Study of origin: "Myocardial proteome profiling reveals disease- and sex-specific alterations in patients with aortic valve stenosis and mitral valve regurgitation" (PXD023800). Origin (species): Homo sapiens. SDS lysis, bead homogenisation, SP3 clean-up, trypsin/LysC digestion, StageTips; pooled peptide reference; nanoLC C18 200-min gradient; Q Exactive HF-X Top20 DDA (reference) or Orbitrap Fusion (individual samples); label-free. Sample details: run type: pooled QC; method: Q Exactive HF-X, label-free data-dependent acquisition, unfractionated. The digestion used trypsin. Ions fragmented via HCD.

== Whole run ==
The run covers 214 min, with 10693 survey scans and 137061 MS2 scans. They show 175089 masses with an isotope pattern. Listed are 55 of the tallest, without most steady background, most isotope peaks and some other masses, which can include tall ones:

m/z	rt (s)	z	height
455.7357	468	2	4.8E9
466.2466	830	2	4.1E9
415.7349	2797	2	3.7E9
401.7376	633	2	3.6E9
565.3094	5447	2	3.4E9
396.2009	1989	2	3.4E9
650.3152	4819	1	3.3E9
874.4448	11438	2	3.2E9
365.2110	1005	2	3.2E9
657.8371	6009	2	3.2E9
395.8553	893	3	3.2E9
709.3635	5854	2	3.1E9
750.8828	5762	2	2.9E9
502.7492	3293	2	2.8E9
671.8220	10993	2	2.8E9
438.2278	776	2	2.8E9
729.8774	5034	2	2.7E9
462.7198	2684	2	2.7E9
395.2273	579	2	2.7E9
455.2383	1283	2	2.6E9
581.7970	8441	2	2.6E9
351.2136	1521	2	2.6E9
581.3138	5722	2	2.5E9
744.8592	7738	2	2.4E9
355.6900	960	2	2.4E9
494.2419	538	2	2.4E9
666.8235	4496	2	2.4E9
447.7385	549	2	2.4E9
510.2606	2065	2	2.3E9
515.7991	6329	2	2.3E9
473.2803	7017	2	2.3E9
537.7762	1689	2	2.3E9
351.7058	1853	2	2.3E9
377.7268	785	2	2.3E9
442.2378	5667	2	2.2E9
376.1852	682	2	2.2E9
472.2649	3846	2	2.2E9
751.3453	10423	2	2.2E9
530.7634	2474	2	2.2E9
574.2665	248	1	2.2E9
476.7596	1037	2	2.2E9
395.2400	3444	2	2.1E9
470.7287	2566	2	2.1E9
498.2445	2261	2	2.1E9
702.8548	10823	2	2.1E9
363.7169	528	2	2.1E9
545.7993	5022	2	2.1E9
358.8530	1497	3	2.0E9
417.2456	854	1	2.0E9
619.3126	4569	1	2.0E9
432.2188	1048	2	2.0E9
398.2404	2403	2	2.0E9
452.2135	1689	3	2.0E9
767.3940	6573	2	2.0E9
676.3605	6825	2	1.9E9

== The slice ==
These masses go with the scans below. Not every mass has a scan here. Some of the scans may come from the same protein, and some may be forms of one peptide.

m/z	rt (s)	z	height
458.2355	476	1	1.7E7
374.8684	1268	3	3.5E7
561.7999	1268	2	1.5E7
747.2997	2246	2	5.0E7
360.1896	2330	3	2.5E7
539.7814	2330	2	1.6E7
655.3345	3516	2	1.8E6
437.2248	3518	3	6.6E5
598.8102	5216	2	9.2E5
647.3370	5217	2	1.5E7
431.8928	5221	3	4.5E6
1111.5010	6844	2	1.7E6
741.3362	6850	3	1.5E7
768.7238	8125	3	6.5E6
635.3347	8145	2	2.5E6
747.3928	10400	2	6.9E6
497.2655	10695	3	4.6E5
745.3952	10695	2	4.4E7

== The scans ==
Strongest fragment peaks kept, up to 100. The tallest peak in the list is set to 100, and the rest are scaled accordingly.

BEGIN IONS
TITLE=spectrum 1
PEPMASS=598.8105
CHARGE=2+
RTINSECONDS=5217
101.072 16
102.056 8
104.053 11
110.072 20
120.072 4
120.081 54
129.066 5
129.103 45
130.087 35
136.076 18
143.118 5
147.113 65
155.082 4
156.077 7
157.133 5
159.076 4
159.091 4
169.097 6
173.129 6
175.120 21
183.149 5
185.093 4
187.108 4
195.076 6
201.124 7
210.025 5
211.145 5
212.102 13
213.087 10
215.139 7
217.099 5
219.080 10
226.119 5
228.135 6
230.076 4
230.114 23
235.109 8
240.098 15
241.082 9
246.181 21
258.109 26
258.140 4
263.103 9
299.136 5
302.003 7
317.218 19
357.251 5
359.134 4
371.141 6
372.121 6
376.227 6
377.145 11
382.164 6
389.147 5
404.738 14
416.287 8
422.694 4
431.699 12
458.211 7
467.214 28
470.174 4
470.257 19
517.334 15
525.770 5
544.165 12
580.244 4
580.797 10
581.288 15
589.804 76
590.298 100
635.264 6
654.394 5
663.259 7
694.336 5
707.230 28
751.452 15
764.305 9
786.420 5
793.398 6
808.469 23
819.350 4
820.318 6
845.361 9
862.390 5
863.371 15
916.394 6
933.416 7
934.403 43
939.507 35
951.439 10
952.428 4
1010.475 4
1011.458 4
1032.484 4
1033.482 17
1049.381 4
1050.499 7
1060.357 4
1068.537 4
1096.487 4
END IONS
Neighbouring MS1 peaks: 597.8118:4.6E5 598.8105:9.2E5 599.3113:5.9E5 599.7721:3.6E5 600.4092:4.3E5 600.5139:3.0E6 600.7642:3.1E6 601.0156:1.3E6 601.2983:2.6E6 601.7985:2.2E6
Best hit: QEMGPHTVAVK - 99%
Source protein: Filamin-C (FLNC, Q14315)
Peaks accounted for: 101.072: a1 | 102.056: E immonium | 104.053: M immonium | 110.072: H immonium | 129.103: y1-H2O | 130.087: y1-NH3 | 147.113: y1 | 155.082: internal GP | 173.129: internal TV-CO | 201.124: internal TV | 230.114: a2 | 240.098: b2-H2O | 241.082: b2-NH3 | 246.181: y2 | 258.109: b2 | 317.218: y3 | 371.141: b3-H2O | 372.121: b3-NH3 | 376.227: y7 2+ | 382.164: b7-H2O 2+ | 389.147: b3 | 404.738: y8 2+ | 416.287: y4 | 431.699: b8-H2O 2+ | 467.214: b9-H2O 2+ | 470.257: y9 2+ | 517.334: y5 | 525.770: y10-H2O 2+ | 589.804: precursor-H2O 2+ | 590.298: precursor-NH3 2+ | 654.394: y6 | 663.259: b6-NH3 | 751.452: y7 | 764.305: b7-NH3 | 808.469: y8 | 862.390: b8-H2O | 863.371: b8-NH3 | 933.416: b9-H2O | 934.403: b9-NH3 | 939.507: y9 | 951.439: b9 | 1032.484: b10-H2O | 1033.482: b10-NH3 | 1050.499: b10

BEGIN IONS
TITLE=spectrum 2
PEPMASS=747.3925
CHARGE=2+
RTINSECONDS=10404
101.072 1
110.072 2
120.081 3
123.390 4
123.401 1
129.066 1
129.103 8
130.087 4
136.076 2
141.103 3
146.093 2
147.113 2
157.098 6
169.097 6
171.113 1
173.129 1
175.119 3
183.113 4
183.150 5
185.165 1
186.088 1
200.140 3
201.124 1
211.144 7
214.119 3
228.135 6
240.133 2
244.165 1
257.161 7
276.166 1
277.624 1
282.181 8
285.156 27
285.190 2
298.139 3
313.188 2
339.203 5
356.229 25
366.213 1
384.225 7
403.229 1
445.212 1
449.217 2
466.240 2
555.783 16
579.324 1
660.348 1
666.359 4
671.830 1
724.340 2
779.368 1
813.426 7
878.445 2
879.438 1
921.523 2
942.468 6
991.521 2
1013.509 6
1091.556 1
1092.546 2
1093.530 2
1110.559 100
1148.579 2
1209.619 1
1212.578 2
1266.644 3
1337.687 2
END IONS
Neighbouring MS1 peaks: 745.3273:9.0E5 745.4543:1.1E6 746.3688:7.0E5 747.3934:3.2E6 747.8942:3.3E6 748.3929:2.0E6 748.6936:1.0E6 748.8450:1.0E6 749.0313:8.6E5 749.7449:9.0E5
Best hit: GVAGVPAEFSIW(kyn)TR - 90%
Source protein: Filamin-C (FLNC, Q14315)
Peaks accounted for: 101.072: internal AG-CO | 120.081: F immonium | 129.066: internal AG | 129.103: a2 | 141.103: internal PA-CO | 157.098: b2 | 169.097: internal PA | 171.113: internal VA | 173.129: internal SI-CO | 175.119: y1 | 183.113: internal SI-H2O | 200.140: a3 | 201.124: internal SI | 228.135: b3 | 257.161: a4 | 276.166: y2 | 285.156: b4 | 298.139: internal PAE | 356.229: a5 | 366.213: b5-H2O | 384.225: b5 | 445.212: internal PAEF | 449.217: y3-NH3 | 466.240: y3 | 555.783: y9 2+ | 579.324: y4 | 660.348: y12-H2O 2+ | 666.359: y5 | 813.426: y6 | 942.468: y7 | 1013.509: y8 | 1092.546: y9-H2O | 1093.530: y9-NH3 | 1110.559: y9 | 1209.619: y10 | 1266.644: y11 | 1337.687: y12

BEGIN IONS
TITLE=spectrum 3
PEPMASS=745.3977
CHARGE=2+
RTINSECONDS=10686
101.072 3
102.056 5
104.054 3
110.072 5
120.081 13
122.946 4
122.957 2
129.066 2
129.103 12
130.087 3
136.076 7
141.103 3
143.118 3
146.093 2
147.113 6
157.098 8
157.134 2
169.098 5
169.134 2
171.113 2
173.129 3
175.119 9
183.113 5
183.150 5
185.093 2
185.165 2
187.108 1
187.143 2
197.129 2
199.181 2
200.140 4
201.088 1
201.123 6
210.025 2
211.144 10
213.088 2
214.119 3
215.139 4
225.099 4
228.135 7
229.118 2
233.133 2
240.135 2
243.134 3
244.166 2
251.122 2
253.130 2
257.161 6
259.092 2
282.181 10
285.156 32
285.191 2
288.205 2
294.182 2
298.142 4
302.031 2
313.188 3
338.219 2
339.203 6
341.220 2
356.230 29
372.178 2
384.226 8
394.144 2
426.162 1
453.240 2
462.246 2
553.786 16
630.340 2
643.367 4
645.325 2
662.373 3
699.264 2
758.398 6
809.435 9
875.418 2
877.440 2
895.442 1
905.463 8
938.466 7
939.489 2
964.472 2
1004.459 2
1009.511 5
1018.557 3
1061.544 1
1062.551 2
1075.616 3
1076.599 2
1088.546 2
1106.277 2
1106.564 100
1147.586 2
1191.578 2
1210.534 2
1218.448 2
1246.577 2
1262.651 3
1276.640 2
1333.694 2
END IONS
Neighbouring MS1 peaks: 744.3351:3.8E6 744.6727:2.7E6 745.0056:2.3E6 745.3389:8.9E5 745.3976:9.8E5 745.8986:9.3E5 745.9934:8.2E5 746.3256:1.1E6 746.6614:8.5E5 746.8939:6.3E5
Compared with scan 2, the neutral mass is about 3.99 Da lighter. Shared peaks include that scan's b2, b3, b4, b5 and y1. Moved by the same mass: scan 2's y3 to 462.246, y6 to 809.435, y7 to 938.466, y8 to 1009.511, y9 to 1106.564.
Best hit: GVAGVPAEFSIWTR - 99%
Source protein: Filamin-C (FLNC, Q14315)
Peaks accounted for: 101.072: internal AG-CO | 102.056: E immonium | 120.081: F immonium | 129.066: internal AG | 129.103: a2 | 141.103: internal PA-CO | 143.118: internal VA-CO | 157.098: b2 | 169.098: internal PA | 169.134: internal VP-CO | 171.113: internal VA | 173.129: internal SI-CO | 175.119: y1 | 183.113: internal SI-H2O | 197.129: internal VP | 200.140: a3 | 201.088: internal AE | 201.123: internal SI | 228.135: b3 | 257.161: a4 | 285.156: b4 | 298.142: internal PAE | 356.230: a5 | 384.226: b5 | 462.246: y3 | 553.786: y9 2+ | 645.325: internal PAEFSI | 809.435: y6 | 938.466: y7 | 1009.511: y8 | 1088.546: y9-H2O | 1106.564: y9 | 1262.651: y11 | 1333.694: y12

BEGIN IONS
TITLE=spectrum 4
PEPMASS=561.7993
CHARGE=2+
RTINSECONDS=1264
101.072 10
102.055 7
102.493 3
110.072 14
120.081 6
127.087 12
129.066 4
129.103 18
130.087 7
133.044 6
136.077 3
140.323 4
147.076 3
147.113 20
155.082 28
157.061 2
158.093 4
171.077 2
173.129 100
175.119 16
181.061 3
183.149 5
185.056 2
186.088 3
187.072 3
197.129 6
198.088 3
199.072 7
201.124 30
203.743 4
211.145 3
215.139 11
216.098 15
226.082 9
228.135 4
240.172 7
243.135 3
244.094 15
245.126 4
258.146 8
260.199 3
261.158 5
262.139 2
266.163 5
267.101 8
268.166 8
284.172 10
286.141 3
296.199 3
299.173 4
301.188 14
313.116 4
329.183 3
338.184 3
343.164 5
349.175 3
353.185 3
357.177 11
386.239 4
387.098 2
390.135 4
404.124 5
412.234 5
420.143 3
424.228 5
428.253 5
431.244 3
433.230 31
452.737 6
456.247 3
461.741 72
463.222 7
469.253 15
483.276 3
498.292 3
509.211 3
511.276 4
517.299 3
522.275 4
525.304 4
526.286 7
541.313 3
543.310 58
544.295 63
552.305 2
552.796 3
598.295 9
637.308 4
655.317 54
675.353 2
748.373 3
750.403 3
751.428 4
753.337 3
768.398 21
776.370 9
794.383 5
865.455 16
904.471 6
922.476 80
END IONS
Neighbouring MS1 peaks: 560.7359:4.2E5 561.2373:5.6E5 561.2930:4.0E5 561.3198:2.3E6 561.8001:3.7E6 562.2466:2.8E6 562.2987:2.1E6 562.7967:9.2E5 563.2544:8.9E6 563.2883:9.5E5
Best hit: TVGPLGEGGAHK - 99%
Source protein: Filamin-C (FLNC, Q14315) (or a close relative)
Peaks accounted for: 101.072: internal GA-CO | 102.055: E immonium | 110.072: H immonium | 127.087: internal GP-CO | 129.066: internal GA | 129.103: y1-H2O | 130.087: y1-NH3 | 147.113: y1 | 155.082: internal GP | 173.129: a2 | 183.149: internal PL-CO | 186.088: internal GGA | 187.072: internal GE | 201.124: b2 | 211.145: internal PL | 226.082: internal GEG-H2O | 244.094: internal GEG | 258.146: b3 | 266.163: y2-H2O | 268.166: internal GPL | 284.172: y2 | 338.184: y3-NH3 | 357.177: internal LGEG | 412.234: y4 | 424.228: y9-H2O 2+ | 433.230: y9 2+ | 452.737: y10-H2O 2+ | 461.741: y10 2+ | 469.253: y5 | 511.276: y11 2+ | 525.304: b6 | 552.796: precursor-H2O 2+ | 598.295: y6 | 637.308: y7-H2O | 655.317: y7 | 865.455: y9 | 904.471: y10-H2O | 922.476: y10

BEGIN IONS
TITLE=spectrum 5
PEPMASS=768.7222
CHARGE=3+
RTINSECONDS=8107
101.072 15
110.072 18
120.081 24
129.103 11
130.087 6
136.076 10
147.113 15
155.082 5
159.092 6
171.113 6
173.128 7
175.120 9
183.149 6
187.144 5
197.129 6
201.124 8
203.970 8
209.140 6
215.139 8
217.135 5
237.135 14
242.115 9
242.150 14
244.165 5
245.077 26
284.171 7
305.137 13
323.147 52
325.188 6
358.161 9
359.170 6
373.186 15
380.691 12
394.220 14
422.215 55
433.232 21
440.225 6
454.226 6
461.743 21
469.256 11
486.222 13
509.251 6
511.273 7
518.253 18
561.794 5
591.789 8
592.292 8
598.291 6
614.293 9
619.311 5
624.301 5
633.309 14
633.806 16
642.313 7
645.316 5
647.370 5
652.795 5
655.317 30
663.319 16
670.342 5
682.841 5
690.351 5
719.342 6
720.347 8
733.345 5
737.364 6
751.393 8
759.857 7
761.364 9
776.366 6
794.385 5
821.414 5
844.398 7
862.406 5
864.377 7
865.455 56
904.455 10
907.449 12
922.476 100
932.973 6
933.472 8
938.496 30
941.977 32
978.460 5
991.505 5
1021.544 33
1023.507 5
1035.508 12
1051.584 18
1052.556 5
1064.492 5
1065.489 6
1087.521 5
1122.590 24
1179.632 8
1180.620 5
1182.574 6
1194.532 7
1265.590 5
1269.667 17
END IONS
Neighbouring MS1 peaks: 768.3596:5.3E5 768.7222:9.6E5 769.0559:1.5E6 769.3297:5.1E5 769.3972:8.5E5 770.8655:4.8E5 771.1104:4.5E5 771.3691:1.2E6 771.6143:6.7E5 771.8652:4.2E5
Relative to scan 4, the neutral mass is about 1181.56 Da heavier. Shared peaks include that scan's y5, y6, y7, y9, y9 2+, y10, y10 2+ and y11 2+.
Best hit: GQHVPGSPFQFTVGPLGEGGAHK - 99%
Source protein: Filamin-C (FLNC, Q14315) (or a close relative)
Peaks accounted for: 101.072: Q immonium | 110.072: H immonium | 120.081: F immonium | 129.103: y1-H2O | 130.087: y1-NH3 | 147.113: y1 | 155.082: internal PG | 171.113: internal LG | 173.128: internal TV-CO | 197.129: internal VP | 201.124: internal TV | 209.140: internal HV-CO | 237.135: internal HV | 242.115: internal PGS | 284.171: y2 | 305.137: b3-H2O | 323.147: b3 | 325.188: internal GPLG | 373.186: internal PFQ | 380.691: b8 2+ | 394.220: y4-H2O | 422.215: b4 | 433.232: y9 2+ | 454.226: b9 2+ | 461.743: y10 2+ | 469.256: y5 | 509.251: b10-H2O 2+ | 511.273: y11 2+ | 518.253: b10 2+ | 561.794: y12 2+ | 591.789: b11 2+ | 592.292: b11 2+ 13C | 598.291: y6 | 614.293: internal PGSPFQ | 633.309: b12-H2O 2+ | 633.806: b12-NH3 2+ | 642.313: b12 2+ | 645.316: b7-H2O | 655.317: y7 | 663.319: b7 | 682.841: b13-H2O 2+ | 690.351: y14-H2O 2+ | 720.347: b14 2+ | 821.414: y16 2+ | 865.455: y9 | 904.455: y10-H2O | 907.449: b9 | 922.476: y10 | 932.973: y19-H2O 2+ | 933.472: y19-NH3 2+ | 941.977: y19 2+ | 991.505: y20 2+ | 1021.544: y11 | 1035.508: b10 | 1122.590: y12 | 1182.574: b11 | 1265.590: b12-H2O | 1269.667: y13

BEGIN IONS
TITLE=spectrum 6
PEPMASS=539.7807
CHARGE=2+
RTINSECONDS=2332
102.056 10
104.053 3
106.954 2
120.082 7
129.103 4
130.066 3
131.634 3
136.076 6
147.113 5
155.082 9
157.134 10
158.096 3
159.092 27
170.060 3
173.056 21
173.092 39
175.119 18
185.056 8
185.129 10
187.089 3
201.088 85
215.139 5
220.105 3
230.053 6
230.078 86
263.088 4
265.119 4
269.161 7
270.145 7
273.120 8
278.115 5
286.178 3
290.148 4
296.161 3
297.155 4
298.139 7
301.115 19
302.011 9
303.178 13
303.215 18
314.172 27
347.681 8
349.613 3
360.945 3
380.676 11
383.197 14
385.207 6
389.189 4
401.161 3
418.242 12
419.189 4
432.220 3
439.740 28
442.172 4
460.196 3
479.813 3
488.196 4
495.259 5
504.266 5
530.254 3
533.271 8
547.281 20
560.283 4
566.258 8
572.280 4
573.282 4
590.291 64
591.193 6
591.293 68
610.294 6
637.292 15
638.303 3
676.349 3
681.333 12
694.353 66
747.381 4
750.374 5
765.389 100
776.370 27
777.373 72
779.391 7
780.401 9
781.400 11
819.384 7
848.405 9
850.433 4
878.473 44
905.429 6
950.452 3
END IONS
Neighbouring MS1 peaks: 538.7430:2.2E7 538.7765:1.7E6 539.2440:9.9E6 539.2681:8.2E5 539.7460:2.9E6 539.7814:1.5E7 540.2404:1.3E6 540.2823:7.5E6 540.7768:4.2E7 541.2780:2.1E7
Best hit: AEIAFEDRK - 99%
Source protein: Filamin-C (FLNC, Q14315)
Peaks accounted for: 102.056: E immonium | 120.082: F immonium | 129.103: y1-H2O | 147.113: y1 | 157.134: internal IA-CO | 173.092: a2 | 185.129: internal IA | 201.088: b2 | 286.178: a3 | 296.161: b3-H2O | 303.215: y2 | 314.172: b3 | 347.681: y5 2+ | 383.197: y6 2+ | 385.207: b4 | 418.242: y3 | 439.740: y7 2+ | 495.259: y8-H2O 2+ | 504.266: y8 2+ | 530.254: y4-NH3 | 547.281: y4 | 676.349: y5-H2O | 694.353: y5 | 747.381: y6-H2O | 765.389: y6 | 878.473: y7
Probable second peptide in the scan: DGGAWGTEQR, charge 2, m/z 538.74; its peaks: 173.056: b2 | 175.119: y1 | 230.078: b3 | 301.115: b4 | 303.178: y2 | 432.220: y3 | 533.271: y4 | 590.291: y5 | 776.370: y6

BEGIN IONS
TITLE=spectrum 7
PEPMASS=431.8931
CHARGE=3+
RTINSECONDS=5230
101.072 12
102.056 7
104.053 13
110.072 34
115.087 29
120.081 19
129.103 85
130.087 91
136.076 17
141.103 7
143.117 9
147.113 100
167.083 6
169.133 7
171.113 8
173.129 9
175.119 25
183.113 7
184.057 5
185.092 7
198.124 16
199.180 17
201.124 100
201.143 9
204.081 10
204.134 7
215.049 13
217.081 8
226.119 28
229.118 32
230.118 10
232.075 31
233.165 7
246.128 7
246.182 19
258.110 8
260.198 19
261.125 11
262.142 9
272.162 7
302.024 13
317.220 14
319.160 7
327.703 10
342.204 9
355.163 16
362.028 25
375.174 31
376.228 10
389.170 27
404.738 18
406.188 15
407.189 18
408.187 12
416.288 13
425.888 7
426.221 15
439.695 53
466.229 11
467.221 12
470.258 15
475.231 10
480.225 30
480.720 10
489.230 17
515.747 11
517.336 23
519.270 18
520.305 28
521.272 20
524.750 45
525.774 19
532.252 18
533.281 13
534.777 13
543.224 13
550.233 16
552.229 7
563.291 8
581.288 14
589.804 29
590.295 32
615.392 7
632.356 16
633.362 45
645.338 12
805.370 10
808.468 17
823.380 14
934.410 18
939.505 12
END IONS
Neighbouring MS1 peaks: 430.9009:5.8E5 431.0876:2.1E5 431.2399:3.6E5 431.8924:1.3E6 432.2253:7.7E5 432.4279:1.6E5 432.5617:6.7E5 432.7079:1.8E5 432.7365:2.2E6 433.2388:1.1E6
Compared with scan 1, this peptide measures about 97.05 Da heavier. Recurring here: that scan's y3, y4, y5, y7 2+, y8, y8 2+, y9 and y9 2+. Moved by the same mass: scan 1's b2 to 355.163 (b3 here).
Best hit: PQEMGPHTVAVK - 99%
Source protein: Filamin-C (FLNC, Q14315)
Peaks accounted for: 101.072: Q immonium | 102.056: E immonium | 104.053: M immonium | 110.072: H immonium | 129.103: y1-H2O | 130.087: y1-NH3 | 143.117: internal VA-CO | 147.113: y1 | 171.113: internal VA | 173.129: internal TV-CO | 183.113: internal TV-H2O | 198.124: a2 | 201.124: internal TV | 226.119: b2 | 246.182: y2 | 258.110: internal QE | 272.162: internal TVA | 317.220: y3 | 327.703: y6 2+ | 355.163: b3 | 376.228: y7 2+ | 389.170: b7 2+ | 404.738: y8 2+ | 416.288: y4 | 425.888: precursor-H2O 3+ | 426.221: precursor-NH3 3+ | 439.695: b8 2+ | 470.258: y9 2+ | 480.225: b9-H2O 2+ | 480.720: b9-NH3 2+ | 489.230: b9 2+ | 515.747: b10-H2O 2+ | 517.336: y5 | 524.750: b10 2+ | 525.774: y10-H2O 2+ | 534.777: y10 2+ | 543.224: b5 | 589.804: y11-H2O 2+ | 590.295: y11-NH3 2+ | 808.468: y8 | 939.505: y9

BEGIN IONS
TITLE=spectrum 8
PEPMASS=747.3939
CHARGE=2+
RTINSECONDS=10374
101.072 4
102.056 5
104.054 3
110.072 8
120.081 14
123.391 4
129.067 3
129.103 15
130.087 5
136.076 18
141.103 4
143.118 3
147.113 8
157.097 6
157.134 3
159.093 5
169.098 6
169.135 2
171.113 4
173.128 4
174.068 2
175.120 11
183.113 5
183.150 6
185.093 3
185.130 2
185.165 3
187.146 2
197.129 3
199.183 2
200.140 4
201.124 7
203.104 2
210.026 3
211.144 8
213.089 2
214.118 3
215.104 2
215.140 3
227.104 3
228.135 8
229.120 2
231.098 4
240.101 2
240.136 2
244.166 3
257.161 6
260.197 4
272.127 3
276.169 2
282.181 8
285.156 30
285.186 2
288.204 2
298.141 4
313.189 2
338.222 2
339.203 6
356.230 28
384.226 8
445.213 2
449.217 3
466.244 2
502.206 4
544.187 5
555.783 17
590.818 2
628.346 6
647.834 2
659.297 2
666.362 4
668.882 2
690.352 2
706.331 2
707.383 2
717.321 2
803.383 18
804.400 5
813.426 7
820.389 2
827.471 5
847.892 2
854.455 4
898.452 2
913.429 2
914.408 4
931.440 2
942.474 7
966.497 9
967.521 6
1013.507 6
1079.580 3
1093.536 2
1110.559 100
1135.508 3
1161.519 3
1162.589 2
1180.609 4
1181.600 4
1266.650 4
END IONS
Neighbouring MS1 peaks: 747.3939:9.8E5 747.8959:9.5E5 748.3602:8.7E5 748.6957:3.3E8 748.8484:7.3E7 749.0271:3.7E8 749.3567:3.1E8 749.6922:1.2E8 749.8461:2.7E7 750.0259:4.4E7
The same precursor as scan 2. Shared peaks include that scan's y3, y5, y6, y7, y8, y9, y9 2+ and y11.
Best hit: GVAGVPAEFSIW(kyn)TR - 90%
Source protein: Filamin-C (FLNC, Q14315)
Peaks accounted for: 101.072: internal AG-CO | 102.056: E immonium | 120.081: F immonium | 129.067: internal AG | 129.103: a2 | 141.103: internal PA-CO | 143.118: internal VA-CO | 157.097: b2 | 159.093: W immonium | 169.098: internal PA | 169.135: internal VP-CO | 171.113: internal VA | 173.128: internal SI-CO | 175.120: y1 | 183.113: internal SI-H2O | 197.129: internal VP | 200.140: a3 | 201.124: internal SI | 228.135: b3 | 257.161: a4 | 276.169: y2 | 285.156: b4 | 298.141: internal PAE | 356.230: a5 | 384.226: b5 | 449.217: y3-NH3 | 466.244: y3 | 555.783: y9 2+ | 666.362: y5 | 813.426: y6 | 942.474: y7 | 1013.507: y8 | 1093.536: y9-NH3 | 1110.559: y9 | 1266.650: y11

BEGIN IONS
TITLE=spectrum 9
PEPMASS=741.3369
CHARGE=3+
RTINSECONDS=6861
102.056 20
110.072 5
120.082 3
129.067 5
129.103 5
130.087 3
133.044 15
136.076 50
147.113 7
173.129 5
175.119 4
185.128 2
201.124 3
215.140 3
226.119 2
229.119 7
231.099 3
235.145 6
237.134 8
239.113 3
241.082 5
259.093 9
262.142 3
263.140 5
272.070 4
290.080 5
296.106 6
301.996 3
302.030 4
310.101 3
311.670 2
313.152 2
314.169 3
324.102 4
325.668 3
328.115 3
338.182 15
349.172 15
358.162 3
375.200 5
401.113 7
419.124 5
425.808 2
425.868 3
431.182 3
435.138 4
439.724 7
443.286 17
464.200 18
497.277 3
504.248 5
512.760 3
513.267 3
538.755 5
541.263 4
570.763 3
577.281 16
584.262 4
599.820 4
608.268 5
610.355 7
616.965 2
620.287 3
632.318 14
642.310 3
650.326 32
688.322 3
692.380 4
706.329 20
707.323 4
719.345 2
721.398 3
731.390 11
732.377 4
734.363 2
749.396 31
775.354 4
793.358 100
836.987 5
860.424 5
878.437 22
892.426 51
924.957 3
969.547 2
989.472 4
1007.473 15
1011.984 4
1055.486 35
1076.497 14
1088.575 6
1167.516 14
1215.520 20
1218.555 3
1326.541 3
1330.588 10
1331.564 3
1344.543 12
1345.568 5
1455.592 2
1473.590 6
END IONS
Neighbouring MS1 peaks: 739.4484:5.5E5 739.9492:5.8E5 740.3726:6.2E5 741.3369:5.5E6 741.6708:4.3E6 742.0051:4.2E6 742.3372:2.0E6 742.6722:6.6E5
Best hit: VHTPSGAVEEC(cam)YVSELDSDK - 98%
Source protein: Filamin-C (FLNC, Q14315)
Peaks accounted for: 102.056: E immonium | 110.072: H immonium | 129.067: internal GA | 129.103: y1-H2O | 130.087: y1-NH3 | 133.044: C(cam) immonium | 136.076: Y immonium | 147.113: y1 | 201.124: internal VE-CO | 229.119: internal VE | 231.099: internal EE-CO | 235.145: internal YV-CO | 237.134: b2 | 239.113: internal HT | 241.082: internal EE-H2O | 259.093: internal EE | 262.142: y2 | 263.140: internal YV | 272.070: internal EC(cam)-H2O | 290.080: internal EC(cam) | 296.106: internal C(cam)Y-CO | 313.152: internal PSGA | 324.102: internal C(cam)Y | 325.668: b7 2+ | 338.182: b3 | 349.172: y3 | 358.162: internal VEE | 375.200: b8 2+ | 401.113: internal EEC(cam)-H2O | 419.124: internal EEC(cam) | 439.724: b9 2+ | 464.200: y4 | 504.248: b10 2+ | 541.263: internal PSGAVE | 577.281: y5 | 584.262: b11 2+ | 608.268: y10 2+ | 632.318: b7-H2O | 650.326: b7 | 688.322: y6-H2O | 706.329: y6 | 721.398: a8 | 731.390: b8-H2O | 749.396: b8 | 775.354: y7-H2O | 793.358: y7 | 860.424: b9-H2O | 878.437: b9 | 892.426: y8 | 989.472: b10-H2O | 1007.473: b10 | 1055.486: y9 | 1167.516: b11 | 1215.520: y10 | 1326.541: y11-H2O | 1330.588: b12 | 1344.543: y11 | 1455.592: y12-H2O | 1473.590: y12

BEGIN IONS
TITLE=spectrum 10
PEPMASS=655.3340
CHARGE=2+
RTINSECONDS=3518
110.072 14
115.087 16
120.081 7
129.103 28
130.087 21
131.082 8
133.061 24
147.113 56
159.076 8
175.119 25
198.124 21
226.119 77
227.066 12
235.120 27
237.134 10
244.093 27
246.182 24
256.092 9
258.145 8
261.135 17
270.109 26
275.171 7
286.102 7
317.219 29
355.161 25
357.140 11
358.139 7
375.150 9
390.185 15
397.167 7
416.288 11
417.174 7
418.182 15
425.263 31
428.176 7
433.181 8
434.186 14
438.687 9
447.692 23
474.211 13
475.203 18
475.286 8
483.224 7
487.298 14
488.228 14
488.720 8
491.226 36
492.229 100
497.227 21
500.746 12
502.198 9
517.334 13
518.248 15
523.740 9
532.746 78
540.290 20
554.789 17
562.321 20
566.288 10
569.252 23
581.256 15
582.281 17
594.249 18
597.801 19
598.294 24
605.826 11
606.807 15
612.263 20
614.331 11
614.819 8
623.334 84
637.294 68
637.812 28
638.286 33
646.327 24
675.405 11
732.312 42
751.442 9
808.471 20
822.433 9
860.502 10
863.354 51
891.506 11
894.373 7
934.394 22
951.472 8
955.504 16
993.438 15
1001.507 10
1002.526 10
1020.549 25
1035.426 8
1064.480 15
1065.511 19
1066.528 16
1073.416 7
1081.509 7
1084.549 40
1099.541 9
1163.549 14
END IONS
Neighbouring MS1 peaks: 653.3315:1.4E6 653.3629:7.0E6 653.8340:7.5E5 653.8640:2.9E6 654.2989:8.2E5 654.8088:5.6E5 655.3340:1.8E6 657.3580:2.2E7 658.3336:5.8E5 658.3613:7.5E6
Against scan 7, this peptide measures about 16.00 Da heavier. The peaks in common include scan 7's b2, b3, y1, y2, y3, y4, y5 and y8. Moved by the same mass, divided by the ion's charge: that scan's b7 2+ to 397.167, b8 2+ to 447.692, b9 2+ to 497.227, b10 2+ to 532.746, y9 to 955.504.
Best hit: PQEM(ox)GPHTVAVK - 99%
Source protein: Filamin-C (FLNC, Q14315)
Peaks accounted for: 110.072: H immonium | 129.103: y1-H2O | 130.087: y1-NH3 | 147.113: y1 | 198.124: a2 | 226.119: b2 | 246.182: y2 | 317.219: y3 | 355.161: b3 | 397.167: b7 2+ | 416.288: y4 | 438.687: b8-H2O 2+ | 447.692: b8 2+ | 488.228: b9-H2O 2+ | 488.720: b9-NH3 2+ | 497.227: b9 2+ | 502.198: b4 | 517.334: y5 | 523.740: b10-H2O 2+ | 532.746: b10 2+ | 582.281: b11 2+ | 597.801: y11-H2O 2+ | 598.294: y11-NH3 2+ | 606.807: y11 2+ | 623.334: precursor-CH4SO 2+ | 646.327: precursor-H2O 2+ | 751.442: y7 | 808.471: y8 | 891.506: y9-CH4SO | 894.373: b8 | 955.504: y9 | 993.438: b9 | 1020.549: y10-CH4SO | 1064.480: b10 | 1066.528: y10-H2O | 1084.549: y10 | 1163.549: b11

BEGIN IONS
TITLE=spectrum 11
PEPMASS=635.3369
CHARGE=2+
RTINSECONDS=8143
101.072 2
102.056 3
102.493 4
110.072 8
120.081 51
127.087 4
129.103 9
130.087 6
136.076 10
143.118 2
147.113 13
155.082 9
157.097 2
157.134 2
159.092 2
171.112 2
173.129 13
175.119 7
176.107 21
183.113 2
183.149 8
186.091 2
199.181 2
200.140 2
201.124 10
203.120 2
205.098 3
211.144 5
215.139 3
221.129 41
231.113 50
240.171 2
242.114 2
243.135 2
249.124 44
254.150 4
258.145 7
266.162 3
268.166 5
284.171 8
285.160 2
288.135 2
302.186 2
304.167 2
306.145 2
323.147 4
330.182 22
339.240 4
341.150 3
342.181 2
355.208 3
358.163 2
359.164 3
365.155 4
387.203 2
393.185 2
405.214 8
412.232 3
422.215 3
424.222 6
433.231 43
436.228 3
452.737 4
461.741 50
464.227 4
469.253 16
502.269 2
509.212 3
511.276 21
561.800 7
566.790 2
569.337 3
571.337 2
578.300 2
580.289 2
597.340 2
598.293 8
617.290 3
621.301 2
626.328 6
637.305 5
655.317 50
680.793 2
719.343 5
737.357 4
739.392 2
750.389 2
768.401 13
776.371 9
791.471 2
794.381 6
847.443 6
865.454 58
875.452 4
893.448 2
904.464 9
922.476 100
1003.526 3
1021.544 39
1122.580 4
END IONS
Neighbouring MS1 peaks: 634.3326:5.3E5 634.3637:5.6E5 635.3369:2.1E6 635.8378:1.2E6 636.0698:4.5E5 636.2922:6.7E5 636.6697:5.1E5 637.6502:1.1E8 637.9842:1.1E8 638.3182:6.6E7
Compared with scan 4, the neutral mass is about 147.08 Da heavier. Recurring here: scan 4's y5, y6, y7, y9, y9 2+, y10, y10 2+ and y11 2+. Moved by the same mass: that scan's b3 to 405.214 (b4 here).
Best hit: FTVGPLGEGGAHK - 99%
Source protein: Filamin-C (FLNC, Q14315) (or a close relative)
Peaks accounted for: 102.056: E immonium | 110.072: H immonium | 120.081: F immonium | 127.087: internal GP-CO | 129.103: y1-H2O | 130.087: y1-NH3 | 143.118: internal LG-CO | 147.113: y1 | 155.082: internal GP | 157.097: internal VG | 171.112: internal LG | 173.129: internal TV-CO | 183.113: internal TV-H2O | 183.149: internal PL-CO | 201.124: internal TV | 211.144: internal PL | 221.129: a2 | 231.113: b2-H2O | 249.124: b2 | 254.150: internal VGP | 258.145: internal TVG | 266.162: y2-H2O | 268.166: internal GPL | 284.171: y2 | 323.147: internal GGAH | 330.182: b3-H2O | 355.208: y3 | 387.203: b4-H2O | 405.214: b4 | 412.232: y4 | 424.222: y9-H2O 2+ | 433.231: y9 2+ | 452.737: y10-H2O 2+ | 461.741: y10 2+ | 469.253: y5 | 502.269: b5 | 511.276: y11 2+ | 561.800: y12 2+ | 580.289: y6-H2O | 597.340: b6-H2O | 598.293: y6 | 626.328: precursor-H2O 2+ | 637.305: y7-H2O | 655.317: y7 | 750.389: y8-H2O | 768.401: y8 | 847.443: y9-H2O | 865.454: y9 | 904.464: y10-H2O | 922.476: y10 | 1003.526: y11-H2O | 1021.544: y11

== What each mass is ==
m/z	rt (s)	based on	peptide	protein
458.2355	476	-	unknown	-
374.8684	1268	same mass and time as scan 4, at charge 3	TVGPLGEGGAHK	FLNC (or a close relative)
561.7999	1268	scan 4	TVGPLGEGGAHK	FLNC (or a close relative)
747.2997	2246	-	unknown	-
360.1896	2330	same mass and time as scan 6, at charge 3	AEIAFEDRK	FLNC
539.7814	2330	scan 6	AEIAFEDRK	FLNC
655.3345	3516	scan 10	PQEM(ox)GPHTVAVK	FLNC
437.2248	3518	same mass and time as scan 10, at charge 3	PQEM(ox)GPHTVAVK	FLNC
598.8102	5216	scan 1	QEMGPHTVAVK	FLNC
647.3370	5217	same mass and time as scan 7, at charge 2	PQEMGPHTVAVK	FLNC
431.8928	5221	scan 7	PQEMGPHTVAVK	FLNC
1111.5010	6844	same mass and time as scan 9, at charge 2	VHTPSGAVEEC(cam)YVSELDSDK	FLNC
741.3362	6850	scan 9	VHTPSGAVEEC(cam)YVSELDSDK	FLNC
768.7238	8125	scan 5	GQHVPGSPFQFTVGPLGEGGAHK	FLNC (or a close relative)
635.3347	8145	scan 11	FTVGPLGEGGAHK	FLNC (or a close relative)
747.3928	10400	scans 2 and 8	GVAGVPAEFSIW(kyn)TR	FLNC
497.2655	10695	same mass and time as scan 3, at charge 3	GVAGVPAEFSIWTR	FLNC
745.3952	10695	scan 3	GVAGVPAEFSIWTR	FLNC

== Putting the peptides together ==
- Scans 1, 2, 3, 4, 5, 6, 7, 8, 9, 10 and 11: 8 peptides of Filamin-C (FLNC, Q14315). These scans cover residues 2280-2291, 2294-2316, 2327-2340, 2357-2365 and 2444-2463 of its 2725 residues. 3 of the peptides could also come from a close relative.